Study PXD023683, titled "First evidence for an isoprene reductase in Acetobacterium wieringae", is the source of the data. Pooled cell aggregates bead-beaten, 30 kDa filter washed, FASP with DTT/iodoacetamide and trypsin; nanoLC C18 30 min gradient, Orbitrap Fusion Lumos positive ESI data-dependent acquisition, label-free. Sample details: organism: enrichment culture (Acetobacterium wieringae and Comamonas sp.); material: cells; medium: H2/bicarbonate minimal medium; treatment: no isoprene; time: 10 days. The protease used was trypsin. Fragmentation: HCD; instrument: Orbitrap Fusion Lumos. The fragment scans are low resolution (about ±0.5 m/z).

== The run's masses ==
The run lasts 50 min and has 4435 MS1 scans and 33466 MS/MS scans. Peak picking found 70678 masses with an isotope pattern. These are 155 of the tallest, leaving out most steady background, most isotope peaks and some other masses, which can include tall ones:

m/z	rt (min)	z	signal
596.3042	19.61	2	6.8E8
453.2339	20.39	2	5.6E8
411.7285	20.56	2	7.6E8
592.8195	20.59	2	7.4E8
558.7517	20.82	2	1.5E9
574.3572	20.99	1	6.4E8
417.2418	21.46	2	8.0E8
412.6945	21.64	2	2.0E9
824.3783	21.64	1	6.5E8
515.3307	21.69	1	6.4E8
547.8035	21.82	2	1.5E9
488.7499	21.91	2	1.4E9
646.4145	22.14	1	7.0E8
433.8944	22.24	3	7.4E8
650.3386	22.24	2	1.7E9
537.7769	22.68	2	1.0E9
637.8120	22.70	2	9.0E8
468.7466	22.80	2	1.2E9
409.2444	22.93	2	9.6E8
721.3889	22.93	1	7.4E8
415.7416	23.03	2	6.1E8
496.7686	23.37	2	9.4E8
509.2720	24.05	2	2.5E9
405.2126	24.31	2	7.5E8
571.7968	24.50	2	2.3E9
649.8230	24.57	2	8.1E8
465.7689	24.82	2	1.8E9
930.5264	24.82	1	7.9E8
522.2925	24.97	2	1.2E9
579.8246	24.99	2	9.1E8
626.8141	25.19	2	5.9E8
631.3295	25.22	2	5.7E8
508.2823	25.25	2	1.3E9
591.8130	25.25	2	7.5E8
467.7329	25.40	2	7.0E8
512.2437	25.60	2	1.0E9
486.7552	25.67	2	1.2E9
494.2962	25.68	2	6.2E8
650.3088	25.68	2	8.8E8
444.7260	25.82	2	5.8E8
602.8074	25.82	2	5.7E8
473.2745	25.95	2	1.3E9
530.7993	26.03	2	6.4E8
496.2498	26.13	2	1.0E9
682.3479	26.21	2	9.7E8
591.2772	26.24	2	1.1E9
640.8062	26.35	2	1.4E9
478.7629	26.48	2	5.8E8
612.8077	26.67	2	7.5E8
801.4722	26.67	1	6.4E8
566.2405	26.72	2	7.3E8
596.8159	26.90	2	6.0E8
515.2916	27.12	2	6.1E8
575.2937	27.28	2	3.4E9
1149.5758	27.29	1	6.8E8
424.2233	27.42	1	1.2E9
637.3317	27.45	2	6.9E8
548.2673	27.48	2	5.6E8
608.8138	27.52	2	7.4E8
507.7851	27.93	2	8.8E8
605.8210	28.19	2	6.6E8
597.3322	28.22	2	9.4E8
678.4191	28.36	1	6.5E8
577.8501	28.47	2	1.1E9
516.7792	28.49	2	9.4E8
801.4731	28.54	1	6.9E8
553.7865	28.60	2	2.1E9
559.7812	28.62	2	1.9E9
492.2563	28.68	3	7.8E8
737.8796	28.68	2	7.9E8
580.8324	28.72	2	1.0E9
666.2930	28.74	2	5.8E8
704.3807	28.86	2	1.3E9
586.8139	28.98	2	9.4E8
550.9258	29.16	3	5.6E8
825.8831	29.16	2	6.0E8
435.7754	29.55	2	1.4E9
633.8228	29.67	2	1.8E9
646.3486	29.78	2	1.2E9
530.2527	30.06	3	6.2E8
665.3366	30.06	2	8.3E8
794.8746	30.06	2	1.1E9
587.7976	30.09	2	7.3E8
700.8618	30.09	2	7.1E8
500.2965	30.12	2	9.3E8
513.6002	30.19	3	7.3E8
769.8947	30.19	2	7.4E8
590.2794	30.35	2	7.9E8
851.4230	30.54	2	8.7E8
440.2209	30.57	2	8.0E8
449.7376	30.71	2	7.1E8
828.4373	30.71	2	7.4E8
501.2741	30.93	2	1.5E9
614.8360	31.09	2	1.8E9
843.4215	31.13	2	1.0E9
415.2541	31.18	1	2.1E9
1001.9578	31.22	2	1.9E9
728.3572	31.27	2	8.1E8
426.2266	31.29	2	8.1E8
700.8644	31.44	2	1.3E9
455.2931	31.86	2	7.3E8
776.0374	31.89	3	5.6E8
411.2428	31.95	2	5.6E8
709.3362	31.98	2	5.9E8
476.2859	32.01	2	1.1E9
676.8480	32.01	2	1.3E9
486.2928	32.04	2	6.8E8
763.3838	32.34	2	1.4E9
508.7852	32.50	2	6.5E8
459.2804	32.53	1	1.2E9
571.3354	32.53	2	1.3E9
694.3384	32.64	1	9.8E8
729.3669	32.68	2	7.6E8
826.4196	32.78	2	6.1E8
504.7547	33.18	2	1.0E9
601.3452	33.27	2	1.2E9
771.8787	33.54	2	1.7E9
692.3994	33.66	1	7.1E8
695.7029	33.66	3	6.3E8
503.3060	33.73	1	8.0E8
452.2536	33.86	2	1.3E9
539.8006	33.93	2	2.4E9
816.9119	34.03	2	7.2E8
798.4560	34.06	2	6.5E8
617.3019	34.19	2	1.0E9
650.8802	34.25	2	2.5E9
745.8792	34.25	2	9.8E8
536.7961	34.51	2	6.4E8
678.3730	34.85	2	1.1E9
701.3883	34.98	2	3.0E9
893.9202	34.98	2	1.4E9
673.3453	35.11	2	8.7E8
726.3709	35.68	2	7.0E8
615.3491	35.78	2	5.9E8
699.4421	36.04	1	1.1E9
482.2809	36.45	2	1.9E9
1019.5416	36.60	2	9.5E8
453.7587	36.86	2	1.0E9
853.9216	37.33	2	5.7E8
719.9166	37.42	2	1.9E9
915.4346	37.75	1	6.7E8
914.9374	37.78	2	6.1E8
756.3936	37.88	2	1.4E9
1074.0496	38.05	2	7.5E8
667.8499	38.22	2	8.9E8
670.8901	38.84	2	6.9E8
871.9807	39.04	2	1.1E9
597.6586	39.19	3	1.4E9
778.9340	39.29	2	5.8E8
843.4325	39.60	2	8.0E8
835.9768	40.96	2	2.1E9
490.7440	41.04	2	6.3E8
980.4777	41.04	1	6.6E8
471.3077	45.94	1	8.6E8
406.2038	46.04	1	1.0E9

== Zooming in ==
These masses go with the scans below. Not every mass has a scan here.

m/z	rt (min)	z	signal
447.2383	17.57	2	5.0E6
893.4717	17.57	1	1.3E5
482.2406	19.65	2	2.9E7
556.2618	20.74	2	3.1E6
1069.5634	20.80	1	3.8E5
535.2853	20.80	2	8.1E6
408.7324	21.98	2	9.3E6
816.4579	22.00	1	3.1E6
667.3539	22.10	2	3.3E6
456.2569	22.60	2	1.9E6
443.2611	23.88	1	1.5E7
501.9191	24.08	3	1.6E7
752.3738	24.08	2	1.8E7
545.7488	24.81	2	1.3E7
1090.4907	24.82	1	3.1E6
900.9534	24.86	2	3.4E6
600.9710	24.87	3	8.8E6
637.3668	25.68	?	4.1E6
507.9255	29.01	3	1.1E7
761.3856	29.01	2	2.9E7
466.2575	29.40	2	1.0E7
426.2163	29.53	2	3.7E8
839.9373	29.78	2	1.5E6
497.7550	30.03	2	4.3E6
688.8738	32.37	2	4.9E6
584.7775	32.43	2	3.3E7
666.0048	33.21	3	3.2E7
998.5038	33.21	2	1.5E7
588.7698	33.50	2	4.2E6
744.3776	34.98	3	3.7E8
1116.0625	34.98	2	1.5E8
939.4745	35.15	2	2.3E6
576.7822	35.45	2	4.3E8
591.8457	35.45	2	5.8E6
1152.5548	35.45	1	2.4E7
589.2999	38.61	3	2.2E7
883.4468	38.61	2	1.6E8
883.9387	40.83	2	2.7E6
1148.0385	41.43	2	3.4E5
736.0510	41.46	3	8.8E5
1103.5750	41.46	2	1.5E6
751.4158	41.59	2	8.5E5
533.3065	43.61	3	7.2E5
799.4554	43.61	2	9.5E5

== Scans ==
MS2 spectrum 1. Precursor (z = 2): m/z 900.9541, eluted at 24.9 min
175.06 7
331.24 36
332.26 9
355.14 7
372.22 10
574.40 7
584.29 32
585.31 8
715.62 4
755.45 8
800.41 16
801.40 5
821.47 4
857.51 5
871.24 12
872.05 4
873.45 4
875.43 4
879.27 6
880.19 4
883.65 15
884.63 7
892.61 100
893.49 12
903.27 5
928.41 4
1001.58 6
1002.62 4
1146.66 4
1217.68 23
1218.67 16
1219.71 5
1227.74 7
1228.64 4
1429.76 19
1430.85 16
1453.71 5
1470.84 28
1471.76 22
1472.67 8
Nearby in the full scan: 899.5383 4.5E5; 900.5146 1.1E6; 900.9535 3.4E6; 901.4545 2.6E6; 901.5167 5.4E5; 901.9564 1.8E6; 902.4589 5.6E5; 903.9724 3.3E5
Peaks accounted for: 175.06 [y1], 331.24 [y3], 574.40 [y5], 800.41 [y7], 928.41 [y8], 1146.66 [y10], 1217.68 [y11], 1429.76 [y13], 715.62 [y13++], 372.22 [b3], 584.29 [b5], 873.45 [b8], 1001.58 [b9], 1227.74 [b11], 1470.84 [b13], 355.14 [b3-NH3], 1453.71 [b13-NH3], 585.31 [b5 isotope], 801.40 [y7 isotope], 1002.62 [b9 isotope], 1218.67 [y11 isotope], 1228.64 [b11 isotope], 1430.85 [y13 isotope], 1471.76 [b13 isotope]
Best match: NTRPDAAFKPEQDGVR
Probability: 0.99

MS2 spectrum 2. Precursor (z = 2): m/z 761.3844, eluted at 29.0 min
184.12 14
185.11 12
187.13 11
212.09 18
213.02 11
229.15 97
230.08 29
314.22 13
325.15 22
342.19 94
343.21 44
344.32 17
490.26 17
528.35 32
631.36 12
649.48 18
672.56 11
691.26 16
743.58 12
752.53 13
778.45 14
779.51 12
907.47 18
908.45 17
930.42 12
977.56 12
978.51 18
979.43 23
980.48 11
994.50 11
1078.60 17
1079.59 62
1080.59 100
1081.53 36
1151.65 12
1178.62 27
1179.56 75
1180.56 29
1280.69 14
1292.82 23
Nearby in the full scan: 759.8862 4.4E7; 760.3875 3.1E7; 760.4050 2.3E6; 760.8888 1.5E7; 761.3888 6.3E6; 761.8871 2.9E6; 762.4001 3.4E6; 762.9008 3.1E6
Peaks accounted for: 528.35 [y5], 691.26 [y6], 1080.59 [y9], 1151.65 [y10], 1280.69 [y11], 994.50 [b8], 977.56 [b8-NH3], 752.53 [prec-H2O++], 1081.53 [y9 isotope]
Best match: KIEAEMEYPGNIK
Probability: 0.98

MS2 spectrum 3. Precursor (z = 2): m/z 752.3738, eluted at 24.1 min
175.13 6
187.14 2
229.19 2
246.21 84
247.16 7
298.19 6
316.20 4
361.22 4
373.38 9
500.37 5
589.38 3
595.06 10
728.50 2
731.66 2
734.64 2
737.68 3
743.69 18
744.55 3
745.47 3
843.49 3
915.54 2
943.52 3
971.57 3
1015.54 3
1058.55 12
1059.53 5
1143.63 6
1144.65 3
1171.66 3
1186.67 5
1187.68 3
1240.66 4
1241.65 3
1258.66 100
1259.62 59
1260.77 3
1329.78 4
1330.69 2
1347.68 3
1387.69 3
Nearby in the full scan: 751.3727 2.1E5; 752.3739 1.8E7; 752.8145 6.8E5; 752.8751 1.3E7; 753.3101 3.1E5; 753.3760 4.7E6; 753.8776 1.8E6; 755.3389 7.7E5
Peaks accounted for: 175.13 [y1], 246.21 [y2], 361.22 [y3], 589.38 [y5], 745.47 [y6], 373.38 [y6++], 595.06 [y10++], 187.14 [b2], 316.20 [b3], 915.54 [b8], 1143.63 [b10], 1258.66 [b11], 1329.78 [b12], 229.19 [y2-NH3], 728.50 [y6-NH3], 843.49 [y7-NH3], 971.57 [y8-NH3], 1058.55 [y9-NH3], 1171.66 [y10-NH3], 1387.69 [y12-NH3], 298.19 [b3-H2O], 1240.66 [b11-H2O], 743.69 [prec-H2O++], 1059.53 [y9-NH3 isotope], 1144.65 [b10 isotope], 1259.62 [b11 isotope], 1330.69 [b12 isotope]
Best match: VSEISQDRVEDAR
Probability: 0.99

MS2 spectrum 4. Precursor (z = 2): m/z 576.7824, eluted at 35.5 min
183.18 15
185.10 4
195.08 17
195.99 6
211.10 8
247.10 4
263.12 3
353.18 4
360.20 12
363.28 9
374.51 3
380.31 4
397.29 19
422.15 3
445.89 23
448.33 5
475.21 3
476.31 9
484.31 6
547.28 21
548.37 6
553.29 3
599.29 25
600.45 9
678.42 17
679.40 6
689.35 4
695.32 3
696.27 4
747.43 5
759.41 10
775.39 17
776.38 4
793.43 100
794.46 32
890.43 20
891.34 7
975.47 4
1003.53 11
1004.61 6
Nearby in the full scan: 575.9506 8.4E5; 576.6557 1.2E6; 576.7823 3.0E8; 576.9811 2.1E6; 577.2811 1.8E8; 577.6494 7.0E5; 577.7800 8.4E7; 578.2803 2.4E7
Peaks accounted for: 263.12 [y2], 360.20 [y3], 475.21 [y4], 195.08 [b2], 363.28 [b4], 476.31 [b5], 547.28 [b6], 678.42 [b7], 793.43 [b8], 397.29 [b8++], 890.43 [b9], 445.89 [b9++], 1003.53 [b10], 775.39 [b8-H2O], 448.33 [a5], 975.47 [a10], 679.40 [b7 isotope], 794.46 [b8 isotope], 891.34 [b9 isotope], 1004.61 [b10 isotope]
Best match: GHPALAMDPIM
Probability: 0.99

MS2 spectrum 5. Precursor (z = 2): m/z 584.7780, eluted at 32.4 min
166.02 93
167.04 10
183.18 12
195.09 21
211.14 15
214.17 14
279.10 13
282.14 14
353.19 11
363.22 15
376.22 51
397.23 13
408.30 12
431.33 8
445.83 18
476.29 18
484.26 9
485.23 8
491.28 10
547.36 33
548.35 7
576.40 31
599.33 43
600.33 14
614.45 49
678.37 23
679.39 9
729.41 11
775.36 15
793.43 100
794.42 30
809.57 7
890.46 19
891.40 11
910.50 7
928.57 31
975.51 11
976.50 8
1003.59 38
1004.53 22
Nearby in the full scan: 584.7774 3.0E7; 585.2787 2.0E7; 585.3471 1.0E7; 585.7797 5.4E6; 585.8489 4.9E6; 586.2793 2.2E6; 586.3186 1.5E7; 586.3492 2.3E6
Against scan 4, the neutral mass is about 15.99 Da heavier. Shared peaks include that scan's b5, b6, b7, b8, b8++, b9, b9++ and b10. Moved by the same mass: scan 4's y2 to 279.10, y3 to 376.22, y4 to 491.28.
Peaks accounted for: 166.02 [y1], 279.10 [y2], 376.22 [y3], 491.28 [y4], 195.09 [b2], 363.22 [b4], 476.29 [b5], 547.36 [b6], 678.37 [b7], 793.43 [b8], 397.23 [b8++], 890.46 [b9], 445.83 [b9++], 1003.59 [b10], 775.36 [b8-H2O], 975.51 [a10], 548.35 [b6 isotope], 679.39 [b7 isotope], 794.42 [b8 isotope], 891.40 [b9 isotope], 1004.53 [b10 isotope]
Best match: GHPALAMDPIM[Oxidation]
Probability: 0.99

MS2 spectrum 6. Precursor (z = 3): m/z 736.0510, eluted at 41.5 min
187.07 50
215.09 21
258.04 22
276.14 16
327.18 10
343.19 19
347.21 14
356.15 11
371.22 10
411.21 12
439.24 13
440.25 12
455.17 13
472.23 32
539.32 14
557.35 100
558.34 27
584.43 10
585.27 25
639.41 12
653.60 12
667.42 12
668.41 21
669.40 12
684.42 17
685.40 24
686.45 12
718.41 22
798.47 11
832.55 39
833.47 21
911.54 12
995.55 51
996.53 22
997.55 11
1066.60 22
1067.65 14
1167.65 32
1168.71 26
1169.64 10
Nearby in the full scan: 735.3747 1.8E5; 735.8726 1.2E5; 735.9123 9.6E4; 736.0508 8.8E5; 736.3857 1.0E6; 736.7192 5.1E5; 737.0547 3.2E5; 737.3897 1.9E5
Peaks accounted for: 276.14 [y2], 347.21 [y3], 557.35 [y5], 685.40 [y6], 832.55 [y7], 995.55 [y8], 1066.60 [y9], 1167.65 [y10], 584.43 [y10++], 215.09 [b2], 343.19 [b3], 472.23 [b4], 585.27 [b5], 684.42 [b6], 798.47 [b7], 911.54 [b8], 539.32 [y5-H2O], 668.41 [y6-NH3], 639.41 [y11-H2O++], 455.17 [b4-NH3], 187.07 [a2], 667.42 [y6-H2O or b6-NH3], 558.34 [y5 isotope], 669.40 [y6-NH3 isotope], 686.45 [y6 isotope], 833.47 [y7 isotope], 1067.65 [y9 isotope], 1168.71 [y10 isotope]
Best match: DVQELVNLQTAYFQPLAEK
Probability: 0.99

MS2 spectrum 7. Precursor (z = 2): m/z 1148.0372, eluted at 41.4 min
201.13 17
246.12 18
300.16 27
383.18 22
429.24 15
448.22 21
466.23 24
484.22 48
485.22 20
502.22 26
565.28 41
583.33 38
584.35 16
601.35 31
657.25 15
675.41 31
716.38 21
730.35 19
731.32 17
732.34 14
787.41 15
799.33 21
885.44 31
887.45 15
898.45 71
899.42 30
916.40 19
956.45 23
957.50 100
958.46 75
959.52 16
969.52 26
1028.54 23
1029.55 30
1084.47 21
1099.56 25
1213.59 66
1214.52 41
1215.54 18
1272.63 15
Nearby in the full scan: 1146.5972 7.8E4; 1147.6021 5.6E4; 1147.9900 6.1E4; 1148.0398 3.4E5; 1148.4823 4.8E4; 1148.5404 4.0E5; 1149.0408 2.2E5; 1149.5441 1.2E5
Peaks accounted for: nothing assigned
Best match: no peptide assigned

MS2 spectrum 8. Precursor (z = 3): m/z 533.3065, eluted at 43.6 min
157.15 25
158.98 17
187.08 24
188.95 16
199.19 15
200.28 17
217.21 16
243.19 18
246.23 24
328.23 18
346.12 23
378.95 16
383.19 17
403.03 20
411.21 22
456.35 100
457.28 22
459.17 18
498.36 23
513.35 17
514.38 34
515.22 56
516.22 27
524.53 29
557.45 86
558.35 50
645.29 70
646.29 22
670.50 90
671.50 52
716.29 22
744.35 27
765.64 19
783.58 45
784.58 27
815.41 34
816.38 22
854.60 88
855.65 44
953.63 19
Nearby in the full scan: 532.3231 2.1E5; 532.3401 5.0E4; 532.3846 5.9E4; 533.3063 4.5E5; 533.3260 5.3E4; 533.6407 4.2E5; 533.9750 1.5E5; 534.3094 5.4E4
Peaks accounted for: 246.23 [y2], 456.35 [y4], 557.45 [y5], 670.50 [y6], 783.58 [y7], 854.60 [y8], 953.63 [y9], 187.08 [b2], 403.03 [b4], 645.29 [b6], 744.35 [b7], 815.41 [b8], 457.28 [y4 isotope], 646.29 [b6 isotope], 671.50 [y6 isotope], 784.58 [y7 isotope], 816.38 [b8 isotope], 855.65 [y8 isotope]
Best match: ADSEELVALLTPIVK
Probability: 0.99

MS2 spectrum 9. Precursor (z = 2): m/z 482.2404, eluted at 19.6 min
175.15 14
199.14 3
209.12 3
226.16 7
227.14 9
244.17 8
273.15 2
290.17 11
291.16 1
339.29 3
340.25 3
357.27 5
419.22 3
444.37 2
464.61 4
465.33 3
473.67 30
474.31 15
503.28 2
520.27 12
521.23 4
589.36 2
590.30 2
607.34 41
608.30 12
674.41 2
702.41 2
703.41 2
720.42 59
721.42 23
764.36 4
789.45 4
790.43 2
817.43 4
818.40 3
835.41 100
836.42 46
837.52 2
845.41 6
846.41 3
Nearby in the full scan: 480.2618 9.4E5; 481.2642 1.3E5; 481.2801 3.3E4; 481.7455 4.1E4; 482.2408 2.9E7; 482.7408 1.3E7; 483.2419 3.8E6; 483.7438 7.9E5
Peaks accounted for: 175.15 [y1], 290.17 [y2], 419.22 [y3], 520.27 [y4], 607.34 [y5], 720.42 [y6], 835.41 [y7], 244.17 [b2], 357.27 [b3], 444.37 [b4], 674.41 [b6], 789.45 [b7], 702.41 [y6-H2O], 817.43 [y7-H2O], 226.16 [b2-H2O], 227.14 [b2-NH3], 339.29 [b3-H2O], 340.25 [b3-NH3], 521.23 [y4 isotope], 608.30 [y5 isotope], 721.42 [y6 isotope], 790.43 [b7 isotope], 836.42 [y7 isotope]
Best match: KDLSTEDR
Probability: 0.99

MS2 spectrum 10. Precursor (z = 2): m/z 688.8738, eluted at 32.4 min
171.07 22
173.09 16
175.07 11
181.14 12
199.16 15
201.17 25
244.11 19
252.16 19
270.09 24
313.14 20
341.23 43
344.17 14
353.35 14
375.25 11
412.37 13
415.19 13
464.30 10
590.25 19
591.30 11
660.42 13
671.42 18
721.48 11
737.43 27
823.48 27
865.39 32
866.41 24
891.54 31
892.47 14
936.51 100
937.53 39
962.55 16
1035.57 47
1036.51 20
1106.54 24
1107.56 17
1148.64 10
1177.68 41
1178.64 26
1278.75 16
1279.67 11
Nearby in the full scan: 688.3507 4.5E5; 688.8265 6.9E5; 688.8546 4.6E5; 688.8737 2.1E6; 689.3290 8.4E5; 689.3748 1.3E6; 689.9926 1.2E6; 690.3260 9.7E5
Peaks accounted for: 375.25 [y3], 660.42 [y6], 823.48 [y7], 412.37 [y7++], 936.51 [y8], 313.14 [b3], 937.53 [y8 isotope]
Best match: LAQQLYEGVDIK
Probability: 0.90

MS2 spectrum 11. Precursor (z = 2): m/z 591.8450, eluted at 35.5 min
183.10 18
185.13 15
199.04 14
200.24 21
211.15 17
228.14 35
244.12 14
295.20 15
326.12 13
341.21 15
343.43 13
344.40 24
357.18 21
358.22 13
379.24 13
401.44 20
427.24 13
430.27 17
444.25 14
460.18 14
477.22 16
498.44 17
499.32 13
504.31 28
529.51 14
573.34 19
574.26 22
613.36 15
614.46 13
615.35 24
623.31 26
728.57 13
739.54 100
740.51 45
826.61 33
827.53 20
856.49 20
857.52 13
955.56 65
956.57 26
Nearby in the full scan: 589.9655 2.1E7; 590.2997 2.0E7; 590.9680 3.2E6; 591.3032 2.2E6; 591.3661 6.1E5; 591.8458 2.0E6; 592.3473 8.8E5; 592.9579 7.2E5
Peaks accounted for: 430.27 [y4], 739.54 [y7], 826.61 [y8], 955.56 [y9], 228.14 [b2], 357.18 [b3], 444.25 [b4], 341.21 [y3-H2O], 211.15 [b2-NH3], 427.24 [b4-NH3], 200.24 [a2], 740.51 [y7 isotope], 827.53 [y8 isotope], 956.57 [y9 isotope]
Best match: LNESPLVALAR
Probability: 0.99

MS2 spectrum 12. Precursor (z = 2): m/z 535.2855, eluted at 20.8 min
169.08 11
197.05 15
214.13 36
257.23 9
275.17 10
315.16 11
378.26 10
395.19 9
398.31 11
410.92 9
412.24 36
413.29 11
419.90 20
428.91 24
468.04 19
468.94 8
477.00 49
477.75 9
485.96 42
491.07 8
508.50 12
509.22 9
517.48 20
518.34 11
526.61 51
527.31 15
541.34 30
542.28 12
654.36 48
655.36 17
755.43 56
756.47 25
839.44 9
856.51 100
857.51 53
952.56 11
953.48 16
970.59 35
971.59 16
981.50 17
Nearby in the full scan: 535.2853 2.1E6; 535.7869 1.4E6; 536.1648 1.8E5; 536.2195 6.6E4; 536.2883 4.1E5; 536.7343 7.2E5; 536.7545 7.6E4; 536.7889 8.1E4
Peaks accounted for: 275.17 [y2], 412.24 [y3], 541.34 [y4], 654.36 [y5], 755.43 [y6], 378.26 [y6++], 856.51 [y7], 428.91 [y7++], 970.59 [y8], 485.96 [y8++], 214.13 [b2], 315.16 [b3], 257.23 [y2-H2O], 395.19 [y3-NH3], 839.44 [y7-NH3], 419.90 [y7-H2O++], 952.56 [y8-H2O], 953.48 [y8-NH3], 197.05 [b2-NH3], 398.31 [b4-H2O or b7++], 526.61 [prec-H2O++], 413.29 [y3 isotope], 542.28 [y4 isotope], 655.36 [y5 isotope], 756.47 [y6 isotope], 857.51 [y7 isotope], 971.59 [y8 isotope]
Best match: VNTTIEHQK
Probability: 0.99

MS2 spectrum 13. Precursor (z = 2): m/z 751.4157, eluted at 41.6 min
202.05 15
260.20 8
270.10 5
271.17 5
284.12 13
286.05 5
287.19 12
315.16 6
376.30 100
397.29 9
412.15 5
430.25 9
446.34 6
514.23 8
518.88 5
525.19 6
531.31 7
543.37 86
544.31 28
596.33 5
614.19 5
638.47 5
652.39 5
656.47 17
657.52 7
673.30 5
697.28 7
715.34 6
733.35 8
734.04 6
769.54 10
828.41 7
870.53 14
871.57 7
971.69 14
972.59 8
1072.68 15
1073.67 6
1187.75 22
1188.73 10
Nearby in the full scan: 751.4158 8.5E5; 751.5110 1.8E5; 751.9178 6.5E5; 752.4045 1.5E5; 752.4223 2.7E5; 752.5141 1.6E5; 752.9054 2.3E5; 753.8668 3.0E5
Peaks accounted for: 260.20 [y2], 446.34 [y3], 543.37 [y4], 656.47 [y5], 769.54 [y6], 870.53 [y7], 971.69 [y8], 1072.68 [y9], 1187.75 [y10], 202.05 [b3], 315.16 [b4], 430.25 [b5], 531.31 [b6], 733.35 [b8], 638.47 [y5-H2O], 376.30 [y6-H2O++], 412.15 [b5-H2O], 514.23 [b6-NH3], 614.19 [b7-H2O], 715.34 [b8-H2O], 828.41 [b9-H2O], 287.19 [a4], 544.31 [y4 isotope], 657.52 [y5 isotope], 871.57 [y7 isotope], 972.59 [y8 isotope], 1073.67 [y9 isotope], 1188.73 [y10 isotope]
Best match: SGGLDTTTIIPWLK
Probability: 0.99

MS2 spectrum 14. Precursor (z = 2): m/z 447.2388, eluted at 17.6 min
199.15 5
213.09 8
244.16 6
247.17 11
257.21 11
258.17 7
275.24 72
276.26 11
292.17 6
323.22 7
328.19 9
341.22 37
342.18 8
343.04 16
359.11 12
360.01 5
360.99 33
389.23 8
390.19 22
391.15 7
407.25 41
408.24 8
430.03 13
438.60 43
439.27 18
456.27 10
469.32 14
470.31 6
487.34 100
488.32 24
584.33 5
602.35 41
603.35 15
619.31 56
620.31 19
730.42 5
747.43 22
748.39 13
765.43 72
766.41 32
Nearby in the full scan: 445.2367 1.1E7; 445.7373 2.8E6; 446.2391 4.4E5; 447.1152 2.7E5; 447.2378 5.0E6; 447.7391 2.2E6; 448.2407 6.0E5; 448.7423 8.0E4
Peaks accounted for: 275.24 [y2], 487.34 [y4], 602.35 [y5], 765.43 [y6], 292.17 [b2], 407.25 [b3], 619.31 [b5], 747.43 [b6], 257.21 [y2-H2O], 469.32 [y4-H2O], 584.33 [y5-H2O], 389.23 [b3-H2O], 730.42 [b6-NH3], 390.19 [b3-NH3 or y3], 438.60 [prec-H2O++], 408.24 [b3 isotope], 488.32 [y4 isotope], 603.35 [y5 isotope], 620.31 [b5 isotope], 766.41 [y6 isotope]
Best match: KYDPDKK
Probability: 0.99

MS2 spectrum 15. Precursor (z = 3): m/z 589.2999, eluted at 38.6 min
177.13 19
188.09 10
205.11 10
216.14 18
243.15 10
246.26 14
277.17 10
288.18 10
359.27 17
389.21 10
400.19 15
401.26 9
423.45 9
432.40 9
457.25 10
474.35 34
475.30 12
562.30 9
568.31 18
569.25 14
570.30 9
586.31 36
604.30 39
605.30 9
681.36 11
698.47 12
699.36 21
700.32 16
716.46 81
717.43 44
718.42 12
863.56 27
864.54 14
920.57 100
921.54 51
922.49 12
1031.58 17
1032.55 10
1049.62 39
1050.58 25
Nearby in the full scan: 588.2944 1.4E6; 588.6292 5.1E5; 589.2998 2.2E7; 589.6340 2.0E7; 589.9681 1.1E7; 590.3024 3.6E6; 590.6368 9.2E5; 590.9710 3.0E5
Peaks accounted for: 246.26 [y2], 359.27 [y3], 474.35 [y4], 716.46 [y6], 863.56 [y7], 432.40 [y7++], 920.57 [y8], 1049.62 [y9], 216.14 [b2], 604.30 [b6], 698.47 [y6-H2O], 1031.58 [y9-H2O], 400.19 [b4-H2O], 586.31 [b6-H2O], 188.09 [a2], 457.25 [b5-H2O or y4-NH3], 699.36 [b7-H2O or y6-NH3], 605.30 [b6 isotope], 864.54 [y7 isotope], 921.54 [y8 isotope], 1032.55 [y9-H2O isotope]
Best match: NTTTGEIEGFEIDLVK
Probability: 0.99

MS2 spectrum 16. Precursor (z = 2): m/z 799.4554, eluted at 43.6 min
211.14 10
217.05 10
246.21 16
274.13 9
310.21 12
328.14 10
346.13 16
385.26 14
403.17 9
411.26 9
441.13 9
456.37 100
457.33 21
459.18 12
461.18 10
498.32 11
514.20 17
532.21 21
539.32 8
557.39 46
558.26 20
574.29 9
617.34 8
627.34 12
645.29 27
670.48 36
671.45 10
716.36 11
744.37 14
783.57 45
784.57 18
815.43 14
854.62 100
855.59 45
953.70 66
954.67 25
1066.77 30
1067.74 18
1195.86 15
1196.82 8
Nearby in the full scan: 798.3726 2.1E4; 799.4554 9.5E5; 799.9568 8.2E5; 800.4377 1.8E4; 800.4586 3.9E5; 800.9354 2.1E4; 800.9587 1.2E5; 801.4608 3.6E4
Same neutral mass as scan 8, in a different charge state and at about the same time. Recurring here: scan 8's b8, y2, y4, y5, y6, y7, y8 and y9.
Peaks accounted for: 246.21 [y2], 456.37 [y4], 557.39 [y5], 670.48 [y6], 783.57 [y7], 854.62 [y8], 953.70 [y9], 1066.77 [y10], 1195.86 [y11], 274.13 [b3], 403.17 [b4], 532.21 [b5], 645.29 [b6], 744.37 [b7], 815.43 [b8], 539.32 [y5-H2O], 385.26 [b4-H2O], 514.20 [b5-H2O], 627.34 [b6-H2O], 617.34 [a6], 716.36 [a7], 457.33 [y4 isotope], 558.26 [y5 isotope], 671.45 [y6 isotope], 784.57 [y7 isotope], 855.59 [y8 isotope], 954.67 [y9 isotope], 1067.74 [y10 isotope], 1196.82 [y11 isotope]
Best match: ADSEELVALLTPIVK
Probability: 0.99

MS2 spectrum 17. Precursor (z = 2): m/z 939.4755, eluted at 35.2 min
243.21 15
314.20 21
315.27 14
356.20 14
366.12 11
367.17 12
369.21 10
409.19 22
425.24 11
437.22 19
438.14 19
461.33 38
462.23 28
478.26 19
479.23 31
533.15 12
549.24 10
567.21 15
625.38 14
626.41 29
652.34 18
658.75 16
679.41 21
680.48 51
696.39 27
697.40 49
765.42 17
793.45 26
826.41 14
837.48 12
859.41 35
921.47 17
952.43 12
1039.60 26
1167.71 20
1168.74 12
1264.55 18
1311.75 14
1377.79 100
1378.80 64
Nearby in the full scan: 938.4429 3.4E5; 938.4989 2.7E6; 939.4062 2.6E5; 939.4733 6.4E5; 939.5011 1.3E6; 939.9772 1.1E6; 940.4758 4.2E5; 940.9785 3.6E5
Peaks accounted for: 409.19 [y3], 837.48 [y7], 952.43 [y8], 1039.60 [y9], 1167.71 [y10], 1377.79 [y12], 680.48 [y12-H2O++], 1168.74 [y10 isotope], 1378.80 [y12 isotope]
Best match: IAANMPLQSDITVDYAR
Probability: 0.90

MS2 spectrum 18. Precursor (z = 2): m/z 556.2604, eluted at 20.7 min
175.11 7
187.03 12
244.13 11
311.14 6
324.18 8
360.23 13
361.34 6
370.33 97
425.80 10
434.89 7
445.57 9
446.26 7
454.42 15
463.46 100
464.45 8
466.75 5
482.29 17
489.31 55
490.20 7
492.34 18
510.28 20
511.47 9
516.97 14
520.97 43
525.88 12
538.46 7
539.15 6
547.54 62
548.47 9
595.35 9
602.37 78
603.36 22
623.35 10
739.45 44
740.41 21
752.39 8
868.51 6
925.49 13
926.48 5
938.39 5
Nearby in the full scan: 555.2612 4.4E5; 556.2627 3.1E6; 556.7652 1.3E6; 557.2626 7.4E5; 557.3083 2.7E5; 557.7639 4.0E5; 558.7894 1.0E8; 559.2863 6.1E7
Peaks accounted for: 175.11 [y1], 360.23 [y3], 489.31 [y4], 602.37 [y5], 739.45 [y6], 370.33 [y6++], 868.51 [y7], 434.89 [y7++], 925.49 [y8], 463.46 [y8++], 520.97 [y9++], 187.03 [b2], 244.13 [b3], 510.28 [b5], 623.35 [b6], 752.39 [b7], 454.42 [y8-H2O++], 595.35 [a6], 547.54 [prec-H2O++], 490.20 [y4 isotope], 511.47 [b5 isotope], 603.36 [y5 isotope], 740.41 [y6 isotope], 926.48 [y8 isotope]
Best match: ADGEHLENAR
Probability: 0.99

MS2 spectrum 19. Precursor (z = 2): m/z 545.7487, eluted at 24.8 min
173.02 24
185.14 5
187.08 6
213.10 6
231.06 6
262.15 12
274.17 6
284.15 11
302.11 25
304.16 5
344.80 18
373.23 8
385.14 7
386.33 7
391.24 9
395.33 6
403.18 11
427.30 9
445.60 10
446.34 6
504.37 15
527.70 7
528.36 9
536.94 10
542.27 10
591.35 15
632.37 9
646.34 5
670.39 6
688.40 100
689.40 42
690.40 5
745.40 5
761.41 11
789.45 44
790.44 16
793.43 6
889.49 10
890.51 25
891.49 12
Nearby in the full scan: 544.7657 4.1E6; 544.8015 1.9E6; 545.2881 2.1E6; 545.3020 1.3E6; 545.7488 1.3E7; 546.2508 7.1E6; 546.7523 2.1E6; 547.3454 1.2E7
Peaks accounted for: 262.15 [y2], 391.24 [y3], 504.37 [y4], 591.35 [y5], 688.40 [y6], 344.80 [y6++], 789.45 [y7], 395.33 [y7++], 173.02 [b2], 302.11 [b3], 403.18 [b4], 373.23 [y3-H2O], 670.39 [y6-H2O], 284.15 [b3-H2O], 385.14 [b4-H2O], 274.17 [a3], 536.94 [prec-H2O++], 689.40 [y6 isotope], 790.44 [y7 isotope]
Best match: DGETPSLEDK
Probability: 0.99

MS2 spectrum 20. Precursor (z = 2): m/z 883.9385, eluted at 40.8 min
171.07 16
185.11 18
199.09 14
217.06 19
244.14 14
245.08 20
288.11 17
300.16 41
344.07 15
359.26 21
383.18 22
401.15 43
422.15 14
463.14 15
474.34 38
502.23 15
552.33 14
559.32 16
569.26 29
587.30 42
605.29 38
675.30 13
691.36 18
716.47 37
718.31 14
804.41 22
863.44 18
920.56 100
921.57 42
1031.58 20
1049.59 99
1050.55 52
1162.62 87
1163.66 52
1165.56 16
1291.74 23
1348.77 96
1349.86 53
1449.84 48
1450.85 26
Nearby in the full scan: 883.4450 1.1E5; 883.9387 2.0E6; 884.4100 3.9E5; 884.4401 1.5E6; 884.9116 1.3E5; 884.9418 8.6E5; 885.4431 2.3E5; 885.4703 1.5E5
Relative to scan 15, this peptide measures about 0.98 Da heavier. The peaks in common include scan 15's y3, y4, y6, y7, y8 and y9.
Peaks accounted for: 359.26 [y3], 474.34 [y4], 716.47 [y6], 863.44 [y7], 920.56 [y8], 1049.59 [y9], 1162.62 [y10], 1291.74 [y11], 1348.77 [y12], 675.30 [y12++], 1449.84 [y13], 217.06 [b2], 605.29 [b6], 718.31 [b7], 1031.58 [y9-H2O], 199.09 [b2-H2O], 300.16 [b3-H2O], 401.15 [b4-H2O], 587.30 [b6-H2O or y5], 921.57 [y8 isotope], 1050.55 [y9 isotope], 1163.66 [y10 isotope], 1349.86 [y12 isotope], 1450.85 [y13 isotope]
Best match: N[Deamidated]TTTGEIEGFEIDLVK
Probability: 0.98

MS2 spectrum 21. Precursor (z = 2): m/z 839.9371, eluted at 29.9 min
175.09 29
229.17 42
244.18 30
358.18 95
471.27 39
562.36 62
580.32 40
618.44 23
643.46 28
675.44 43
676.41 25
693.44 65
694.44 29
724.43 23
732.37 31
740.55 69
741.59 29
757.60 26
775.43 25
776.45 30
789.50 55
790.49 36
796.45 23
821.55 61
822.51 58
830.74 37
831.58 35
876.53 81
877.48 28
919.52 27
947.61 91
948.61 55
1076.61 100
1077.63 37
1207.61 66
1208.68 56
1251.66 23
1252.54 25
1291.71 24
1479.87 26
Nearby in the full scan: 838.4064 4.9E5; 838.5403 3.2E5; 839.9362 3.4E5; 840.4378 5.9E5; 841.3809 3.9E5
Peaks accounted for: 175.09 [y1], 562.36 [y5], 675.44 [y6], 732.37 [y7], 789.50 [y8], 876.53 [y9], 947.61 [y10], 1076.61 [y11], 1207.61 [y12], 229.17 [b2], 358.18 [b3], 471.27 [b4], 830.74 [prec-H2O++], 676.41 [y6 isotope], 790.49 [y8 isotope], 877.48 [y9 isotope], 948.61 [y10 isotope], 1077.63 [y11 isotope], 1208.68 [y12 isotope]
Best match: LDELMEASGGIGTTKR at M+1
Probability: 0.90

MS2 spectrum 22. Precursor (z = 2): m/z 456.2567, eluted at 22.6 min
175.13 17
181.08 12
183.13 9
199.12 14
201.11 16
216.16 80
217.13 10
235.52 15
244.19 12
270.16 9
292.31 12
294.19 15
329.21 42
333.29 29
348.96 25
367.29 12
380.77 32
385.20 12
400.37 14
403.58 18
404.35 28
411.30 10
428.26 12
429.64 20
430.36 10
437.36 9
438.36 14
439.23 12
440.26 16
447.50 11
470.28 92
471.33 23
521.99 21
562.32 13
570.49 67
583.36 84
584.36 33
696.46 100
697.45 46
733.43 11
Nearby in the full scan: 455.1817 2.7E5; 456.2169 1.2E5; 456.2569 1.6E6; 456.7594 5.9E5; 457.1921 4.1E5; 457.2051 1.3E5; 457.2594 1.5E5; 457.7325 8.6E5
Peaks accounted for: 175.13 [y1], 333.29 [y3], 470.28 [y4], 583.36 [y5], 292.31 [y5++], 696.46 [y6], 348.96 [y6++], 216.16 [b2], 329.21 [b3], 199.12 [b2-NH3], 562.32 [b5-NH3], 447.50 [prec-H2O++], 471.33 [y4 isotope], 584.36 [y5 isotope], 697.45 [y6 isotope]
Best match: SQLLHSAR
Probability: 0.99

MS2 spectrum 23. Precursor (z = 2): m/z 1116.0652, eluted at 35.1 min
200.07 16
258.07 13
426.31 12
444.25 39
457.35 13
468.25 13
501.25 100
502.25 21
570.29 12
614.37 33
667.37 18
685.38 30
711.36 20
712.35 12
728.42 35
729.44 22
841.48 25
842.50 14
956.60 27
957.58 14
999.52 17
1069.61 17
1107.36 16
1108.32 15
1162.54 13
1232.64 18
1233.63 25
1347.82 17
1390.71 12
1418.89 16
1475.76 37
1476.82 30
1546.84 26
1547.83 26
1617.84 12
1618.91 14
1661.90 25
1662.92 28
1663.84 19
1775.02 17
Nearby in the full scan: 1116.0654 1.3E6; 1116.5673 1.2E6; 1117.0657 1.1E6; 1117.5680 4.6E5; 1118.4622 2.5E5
Peaks accounted for: 444.25 [y4], 501.25 [y5], 614.37 [y6], 728.42 [y7], 841.48 [y8], 956.60 [y9], 1069.61 [y10], 1232.64 [y11], 1347.82 [y12], 1418.89 [y13], 1475.76 [y14], 1546.84 [y15], 1661.90 [y16], 1775.02 [y17], 200.07 [b2], 457.35 [b4], 570.29 [b5], 685.38 [b6], 999.52 [b10], 1162.54 [b11], 1390.71 [b13], 1617.84 [b15], 258.07 [y2-H2O], 426.31 [y4-H2O], 711.36 [y7-NH3], 667.37 [b6-H2O], 1107.36 [prec-H2O++], 502.25 [y5 isotope], 842.50 [y8 isotope], 957.58 [y9 isotope], 1476.82 [y14 isotope], 1547.83 [y15 isotope], 1618.91 [b15 isotope], 1662.92 [y16 isotope]
Best match: AKEQLDAGADYLDLNIGPAEK
Probability: 0.99

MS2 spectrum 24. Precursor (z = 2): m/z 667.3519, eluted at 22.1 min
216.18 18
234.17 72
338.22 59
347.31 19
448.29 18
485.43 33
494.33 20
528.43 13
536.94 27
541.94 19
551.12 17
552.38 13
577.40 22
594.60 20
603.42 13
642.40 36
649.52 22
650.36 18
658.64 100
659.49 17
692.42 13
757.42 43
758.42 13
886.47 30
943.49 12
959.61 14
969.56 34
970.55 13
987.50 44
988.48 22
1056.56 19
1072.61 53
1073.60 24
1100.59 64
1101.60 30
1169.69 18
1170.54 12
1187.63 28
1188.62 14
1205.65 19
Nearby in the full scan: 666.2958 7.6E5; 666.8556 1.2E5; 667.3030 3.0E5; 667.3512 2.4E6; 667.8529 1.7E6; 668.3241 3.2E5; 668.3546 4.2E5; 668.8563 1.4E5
Peaks accounted for: 234.17 [y2], 347.31 [y3], 448.29 [y4], 577.40 [y5], 692.42 [y6], 1205.65 [y10], 603.42 [y10++], 642.40 [b5], 757.42 [b6], 886.47 [b7], 987.50 [b8], 494.33 [b8++], 1100.59 [b9], 1187.63 [b10], 216.18 [y2-H2O], 969.56 [b8-H2O], 1169.69 [b10-H2O], 658.64 [prec-H2O++], 758.42 [b6 isotope], 970.55 [b8-H2O isotope], 988.48 [b8 isotope], 1101.60 [b9 isotope], 1170.54 [b10-H2O isotope]
Best match: KRLEDDETLSK
Probability: 0.98

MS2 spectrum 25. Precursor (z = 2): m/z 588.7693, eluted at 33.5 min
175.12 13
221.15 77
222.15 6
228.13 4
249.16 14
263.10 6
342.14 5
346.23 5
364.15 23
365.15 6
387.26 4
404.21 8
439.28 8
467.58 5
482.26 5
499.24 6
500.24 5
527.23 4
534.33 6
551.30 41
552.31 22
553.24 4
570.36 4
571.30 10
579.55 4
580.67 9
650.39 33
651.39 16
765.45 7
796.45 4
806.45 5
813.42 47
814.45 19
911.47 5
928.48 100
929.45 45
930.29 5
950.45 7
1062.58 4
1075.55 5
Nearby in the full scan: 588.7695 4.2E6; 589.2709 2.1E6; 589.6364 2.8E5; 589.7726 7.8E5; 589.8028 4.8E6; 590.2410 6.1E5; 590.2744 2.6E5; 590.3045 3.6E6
Peaks accounted for: 175.12 [y1], 404.21 [y3], 551.30 [y4], 650.39 [y5], 813.42 [y6], 928.48 [y7], 1075.55 [y8], 249.16 [b2], 364.15 [b3], 527.23 [b4], 387.26 [y3-NH3], 534.33 [y4-NH3], 796.45 [y6-NH3], 911.47 [y7-NH3], 346.23 [b3-H2O], 221.15 [a2], 499.24 [a4], 580.67 [prec-NH3++], 365.15 [b3 isotope], 651.39 [y5 isotope], 814.45 [y6 isotope], 929.45 [y7 isotope]
Best match: TFDYVFNDR
Probability: 0.99

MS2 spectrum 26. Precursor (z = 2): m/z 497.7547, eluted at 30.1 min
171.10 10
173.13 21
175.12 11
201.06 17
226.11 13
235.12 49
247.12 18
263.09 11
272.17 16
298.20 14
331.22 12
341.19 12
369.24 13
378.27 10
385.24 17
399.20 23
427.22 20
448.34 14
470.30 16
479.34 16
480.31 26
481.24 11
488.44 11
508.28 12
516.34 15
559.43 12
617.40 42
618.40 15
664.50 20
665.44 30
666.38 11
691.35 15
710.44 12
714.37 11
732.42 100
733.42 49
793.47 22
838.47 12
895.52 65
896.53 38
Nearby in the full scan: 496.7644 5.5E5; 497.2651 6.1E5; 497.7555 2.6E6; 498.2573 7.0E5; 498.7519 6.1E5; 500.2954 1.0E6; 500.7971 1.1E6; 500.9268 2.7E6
Peaks accounted for: 175.12 [y1], 272.17 [y2], 385.24 [y3], 516.34 [y4], 617.40 [y5], 732.42 [y6], 895.52 [y7], 448.34 [y7++], 263.09 [b2], 378.27 [b3], 479.34 [b4], 714.37 [y6-H2O], 235.12 [a2], 618.40 [y5 isotope], 733.42 [y6 isotope], 896.53 [y7 isotope]
Best match: VYDTMIPR
Probability: 0.99

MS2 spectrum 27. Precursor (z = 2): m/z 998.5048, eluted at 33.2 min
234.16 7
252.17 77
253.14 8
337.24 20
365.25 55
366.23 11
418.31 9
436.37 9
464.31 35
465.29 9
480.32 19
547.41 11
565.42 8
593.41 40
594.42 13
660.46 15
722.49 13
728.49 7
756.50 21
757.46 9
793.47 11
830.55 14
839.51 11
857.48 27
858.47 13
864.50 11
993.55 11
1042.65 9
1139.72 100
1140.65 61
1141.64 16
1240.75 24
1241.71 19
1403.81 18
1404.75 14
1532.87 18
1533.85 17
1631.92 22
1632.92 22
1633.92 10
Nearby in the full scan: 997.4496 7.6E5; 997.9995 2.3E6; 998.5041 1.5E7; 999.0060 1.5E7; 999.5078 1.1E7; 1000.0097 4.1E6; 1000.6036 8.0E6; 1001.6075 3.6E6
Peaks accounted for: 418.31 [y4], 547.41 [y5], 660.46 [y6], 830.55 [y8], 1042.65 [y10], 1139.72 [y11], 1240.75 [y12], 1403.81 [y13], 1532.87 [y14], 1631.92 [y15], 252.17 [b3], 365.25 [b4], 464.31 [b5], 593.41 [b6], 756.50 [b7], 857.48 [b8], 234.16 [b3-H2O], 839.51 [b8-H2O], 337.24 [a4], 436.37 [a5], 565.42 [a6], 728.49 [a7], 366.23 [b4 isotope], 465.29 [b5 isotope], 594.42 [b6 isotope], 757.46 [b7 isotope], 858.47 [b8 isotope], 1140.65 [y11 isotope], 1241.71 [y12 isotope], 1404.75 [y13 isotope], 1533.85 [y14 isotope], 1632.92 [y15 isotope]
Best match: GGHIVEYTPPDAVIEAAEK
Probability: 0.99

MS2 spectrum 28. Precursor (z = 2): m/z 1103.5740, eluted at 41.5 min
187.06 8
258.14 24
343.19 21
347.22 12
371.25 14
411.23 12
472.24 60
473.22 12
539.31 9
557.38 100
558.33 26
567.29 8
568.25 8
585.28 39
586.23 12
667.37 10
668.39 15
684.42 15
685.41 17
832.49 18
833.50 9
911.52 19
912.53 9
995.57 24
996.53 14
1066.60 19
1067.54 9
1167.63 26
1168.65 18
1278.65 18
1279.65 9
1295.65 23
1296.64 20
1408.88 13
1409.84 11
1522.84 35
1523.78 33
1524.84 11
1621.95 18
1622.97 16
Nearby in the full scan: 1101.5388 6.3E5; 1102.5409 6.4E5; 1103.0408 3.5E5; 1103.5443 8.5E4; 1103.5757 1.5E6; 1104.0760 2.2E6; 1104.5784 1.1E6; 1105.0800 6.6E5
Same neutral mass as scan 6, in a different charge state and at about the same time. Recurring here: scan 6's b8, y3, y5, y6, y7, y8, y9 and y10.
Peaks accounted for: 347.22 [y3], 557.38 [y5], 685.41 [y6], 832.49 [y7], 995.57 [y8], 1066.60 [y9], 1167.63 [y10], 1295.65 [y11], 1408.88 [y12], 1522.84 [y13], 1621.95 [y14], 343.19 [b3], 472.24 [b4], 585.28 [b5], 684.42 [b6], 911.52 [b8], 258.14 [y2-H2O], 539.31 [y5-H2O], 668.39 [y6-NH3], 1278.65 [y11-NH3], 567.29 [b5-H2O], 568.25 [b5-NH3], 187.06 [a2], 667.37 [b6-NH3 or y6-H2O], 473.22 [b4 isotope], 558.33 [y5 isotope], 586.23 [b5 isotope], 833.50 [y7 isotope], 912.53 [b8 isotope], 996.53 [y8 isotope], 1067.54 [y9 isotope], 1168.65 [y10 isotope], 1279.65 [y11-NH3 isotope], 1296.64 [y11 isotope], 1409.84 [y12 isotope], 1523.78 [y13 isotope], 1622.97 [y14 isotope]
Best match: DVQELVNLQTAYFQPLAEK
Probability: 0.99

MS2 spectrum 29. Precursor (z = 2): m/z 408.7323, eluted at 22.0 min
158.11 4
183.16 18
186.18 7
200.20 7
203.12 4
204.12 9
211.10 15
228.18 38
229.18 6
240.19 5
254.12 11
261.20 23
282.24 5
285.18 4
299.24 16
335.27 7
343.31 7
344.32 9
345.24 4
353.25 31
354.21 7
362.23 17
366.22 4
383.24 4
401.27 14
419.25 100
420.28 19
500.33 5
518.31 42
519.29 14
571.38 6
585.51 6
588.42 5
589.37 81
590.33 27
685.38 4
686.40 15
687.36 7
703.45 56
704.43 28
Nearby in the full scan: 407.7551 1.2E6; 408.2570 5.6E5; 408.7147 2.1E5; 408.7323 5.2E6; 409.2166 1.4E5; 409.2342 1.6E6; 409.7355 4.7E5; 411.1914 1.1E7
Peaks accounted for: 204.12 [y2], 261.20 [y3], 362.23 [y4], 419.25 [y5], 518.31 [y6], 589.37 [y7], 703.45 [y8], 228.18 [b2], 299.24 [b3], 186.18 [y2-H2O], 344.32 [y4-H2O], 401.27 [y5-H2O], 500.33 [y6-H2O], 571.38 [y7-H2O], 685.38 [y8-H2O], 686.40 [y8-NH3], 211.10 [b2-NH3], 282.24 [b3-NH3], 200.20 [a2], 420.28 [y5 isotope], 519.29 [y6 isotope], 590.33 [y7 isotope], 687.36 [y8-NH3 isotope], 704.43 [y8 isotope]
Best match: LNAVGTGGK
Probability: 0.99

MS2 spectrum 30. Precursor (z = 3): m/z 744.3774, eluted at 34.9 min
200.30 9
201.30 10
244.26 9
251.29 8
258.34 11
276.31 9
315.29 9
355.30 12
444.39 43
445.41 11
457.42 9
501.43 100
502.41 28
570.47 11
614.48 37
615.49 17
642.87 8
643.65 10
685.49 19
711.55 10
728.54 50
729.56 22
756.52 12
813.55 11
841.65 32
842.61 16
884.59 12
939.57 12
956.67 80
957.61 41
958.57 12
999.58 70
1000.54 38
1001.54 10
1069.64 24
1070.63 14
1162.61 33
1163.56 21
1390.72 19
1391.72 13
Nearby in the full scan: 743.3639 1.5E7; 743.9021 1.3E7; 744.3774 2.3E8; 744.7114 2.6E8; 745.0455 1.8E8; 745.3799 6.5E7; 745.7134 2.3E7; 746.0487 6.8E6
Same neutral mass as scan 23, in a different charge state and at about the same time. The peaks in common include that scan's b13, y4, y5, y6, y7, y8, y9 and y10.
Peaks accounted for: 276.31 [y2], 444.39 [y4], 501.43 [y5], 251.29 [y5++], 614.48 [y6], 728.54 [y7], 841.65 [y8], 956.67 [y9], 1069.64 [y10], 200.30 [b2], 457.42 [b4], 570.47 [b5], 685.49 [b6], 756.52 [b7], 813.55 [b8], 884.59 [b9], 999.58 [b10], 1162.61 [b11], 1390.72 [b13], 258.34 [y2-H2O], 711.55 [y7-NH3], 939.57 [y9-NH3], 445.41 [y4 isotope], 502.41 [y5 isotope], 615.49 [y6 isotope], 729.56 [y7 isotope], 842.61 [y8 isotope], 957.61 [y9 isotope], 1000.54 [b10 isotope], 1070.63 [y10 isotope], 1163.56 [b11 isotope], 1391.72 [b13 isotope]
Best match: AKEQLDAGADYLDLNIGPAEK
Probability: 0.99

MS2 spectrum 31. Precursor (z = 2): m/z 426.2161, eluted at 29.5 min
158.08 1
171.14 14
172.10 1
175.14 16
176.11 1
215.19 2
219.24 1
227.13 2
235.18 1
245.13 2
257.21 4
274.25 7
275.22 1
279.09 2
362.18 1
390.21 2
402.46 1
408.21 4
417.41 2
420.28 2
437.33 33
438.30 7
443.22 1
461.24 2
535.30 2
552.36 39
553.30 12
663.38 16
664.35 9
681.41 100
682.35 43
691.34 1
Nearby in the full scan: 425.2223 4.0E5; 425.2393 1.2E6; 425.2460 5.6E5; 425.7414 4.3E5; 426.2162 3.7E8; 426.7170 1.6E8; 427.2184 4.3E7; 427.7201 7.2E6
Peaks accounted for: 175.14 [y1], 274.25 [y2], 437.33 [y3], 552.36 [y4], 681.41 [y5], 171.14 [b2], 257.21 [y2-NH3], 535.30 [y4-NH3], 663.38 [y5-H2O], 417.41 [prec-H2O++], 438.30 [y3 isotope], 553.30 [y4 isotope], 682.35 [y5 isotope]
Best match: GLEDYVR
Probability: 0.99

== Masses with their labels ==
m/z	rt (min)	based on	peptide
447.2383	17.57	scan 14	KYDPDKK
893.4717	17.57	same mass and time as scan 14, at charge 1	KYDPDKK
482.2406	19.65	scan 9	KDLSTEDR
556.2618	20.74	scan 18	ADGEHLENAR
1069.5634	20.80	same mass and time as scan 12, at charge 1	VNTTIEHQK
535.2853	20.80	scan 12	VNTTIEHQK
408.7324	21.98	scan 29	LNAVGTGGK
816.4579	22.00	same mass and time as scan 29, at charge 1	LNAVGTGGK
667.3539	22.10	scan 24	KRLEDDETLSK
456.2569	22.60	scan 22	SQLLHSAR
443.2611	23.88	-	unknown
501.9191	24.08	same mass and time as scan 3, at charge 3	VSEISQDRVEDAR
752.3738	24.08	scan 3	VSEISQDRVEDAR
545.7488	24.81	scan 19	DGETPSLEDK
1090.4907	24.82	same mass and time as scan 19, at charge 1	DGETPSLEDK
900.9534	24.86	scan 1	NTRPDAAFKPEQDGVR
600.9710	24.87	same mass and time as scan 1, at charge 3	NTRPDAAFKPEQDGVR
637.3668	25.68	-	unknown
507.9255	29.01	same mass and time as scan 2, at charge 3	KIEAEMEYPGNIK
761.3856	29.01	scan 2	KIEAEMEYPGNIK
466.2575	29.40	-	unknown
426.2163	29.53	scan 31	GLEDYVR
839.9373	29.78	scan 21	LDELMEASGGIGTTKR at M+1
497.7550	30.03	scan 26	VYDTMIPR
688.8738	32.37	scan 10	LAQQLYEGVDIK
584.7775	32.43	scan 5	GHPALAMDPIM[Oxidation]
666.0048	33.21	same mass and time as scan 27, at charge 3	GGHIVEYTPPDAVIEAAEK
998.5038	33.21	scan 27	GGHIVEYTPPDAVIEAAEK
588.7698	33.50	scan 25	TFDYVFNDR
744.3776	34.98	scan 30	AKEQLDAGADYLDLNIGPAEK
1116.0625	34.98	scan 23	AKEQLDAGADYLDLNIGPAEK
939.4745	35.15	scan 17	IAANMPLQSDITVDYAR
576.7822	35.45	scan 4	GHPALAMDPIM
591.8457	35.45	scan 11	LNESPLVALAR
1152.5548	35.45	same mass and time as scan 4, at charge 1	GHPALAMDPIM
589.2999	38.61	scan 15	NTTTGEIEGFEIDLVK
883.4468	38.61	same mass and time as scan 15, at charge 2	NTTTGEIEGFEIDLVK
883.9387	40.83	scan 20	N[Deamidated]TTTGEIEGFEIDLVK
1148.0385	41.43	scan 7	unknown
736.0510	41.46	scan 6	DVQELVNLQTAYFQPLAEK
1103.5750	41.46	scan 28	DVQELVNLQTAYFQPLAEK
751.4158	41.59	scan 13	SGGLDTTTIIPWLK
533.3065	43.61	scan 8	ADSEELVALLTPIVK
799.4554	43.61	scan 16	ADSEELVALLTPIVK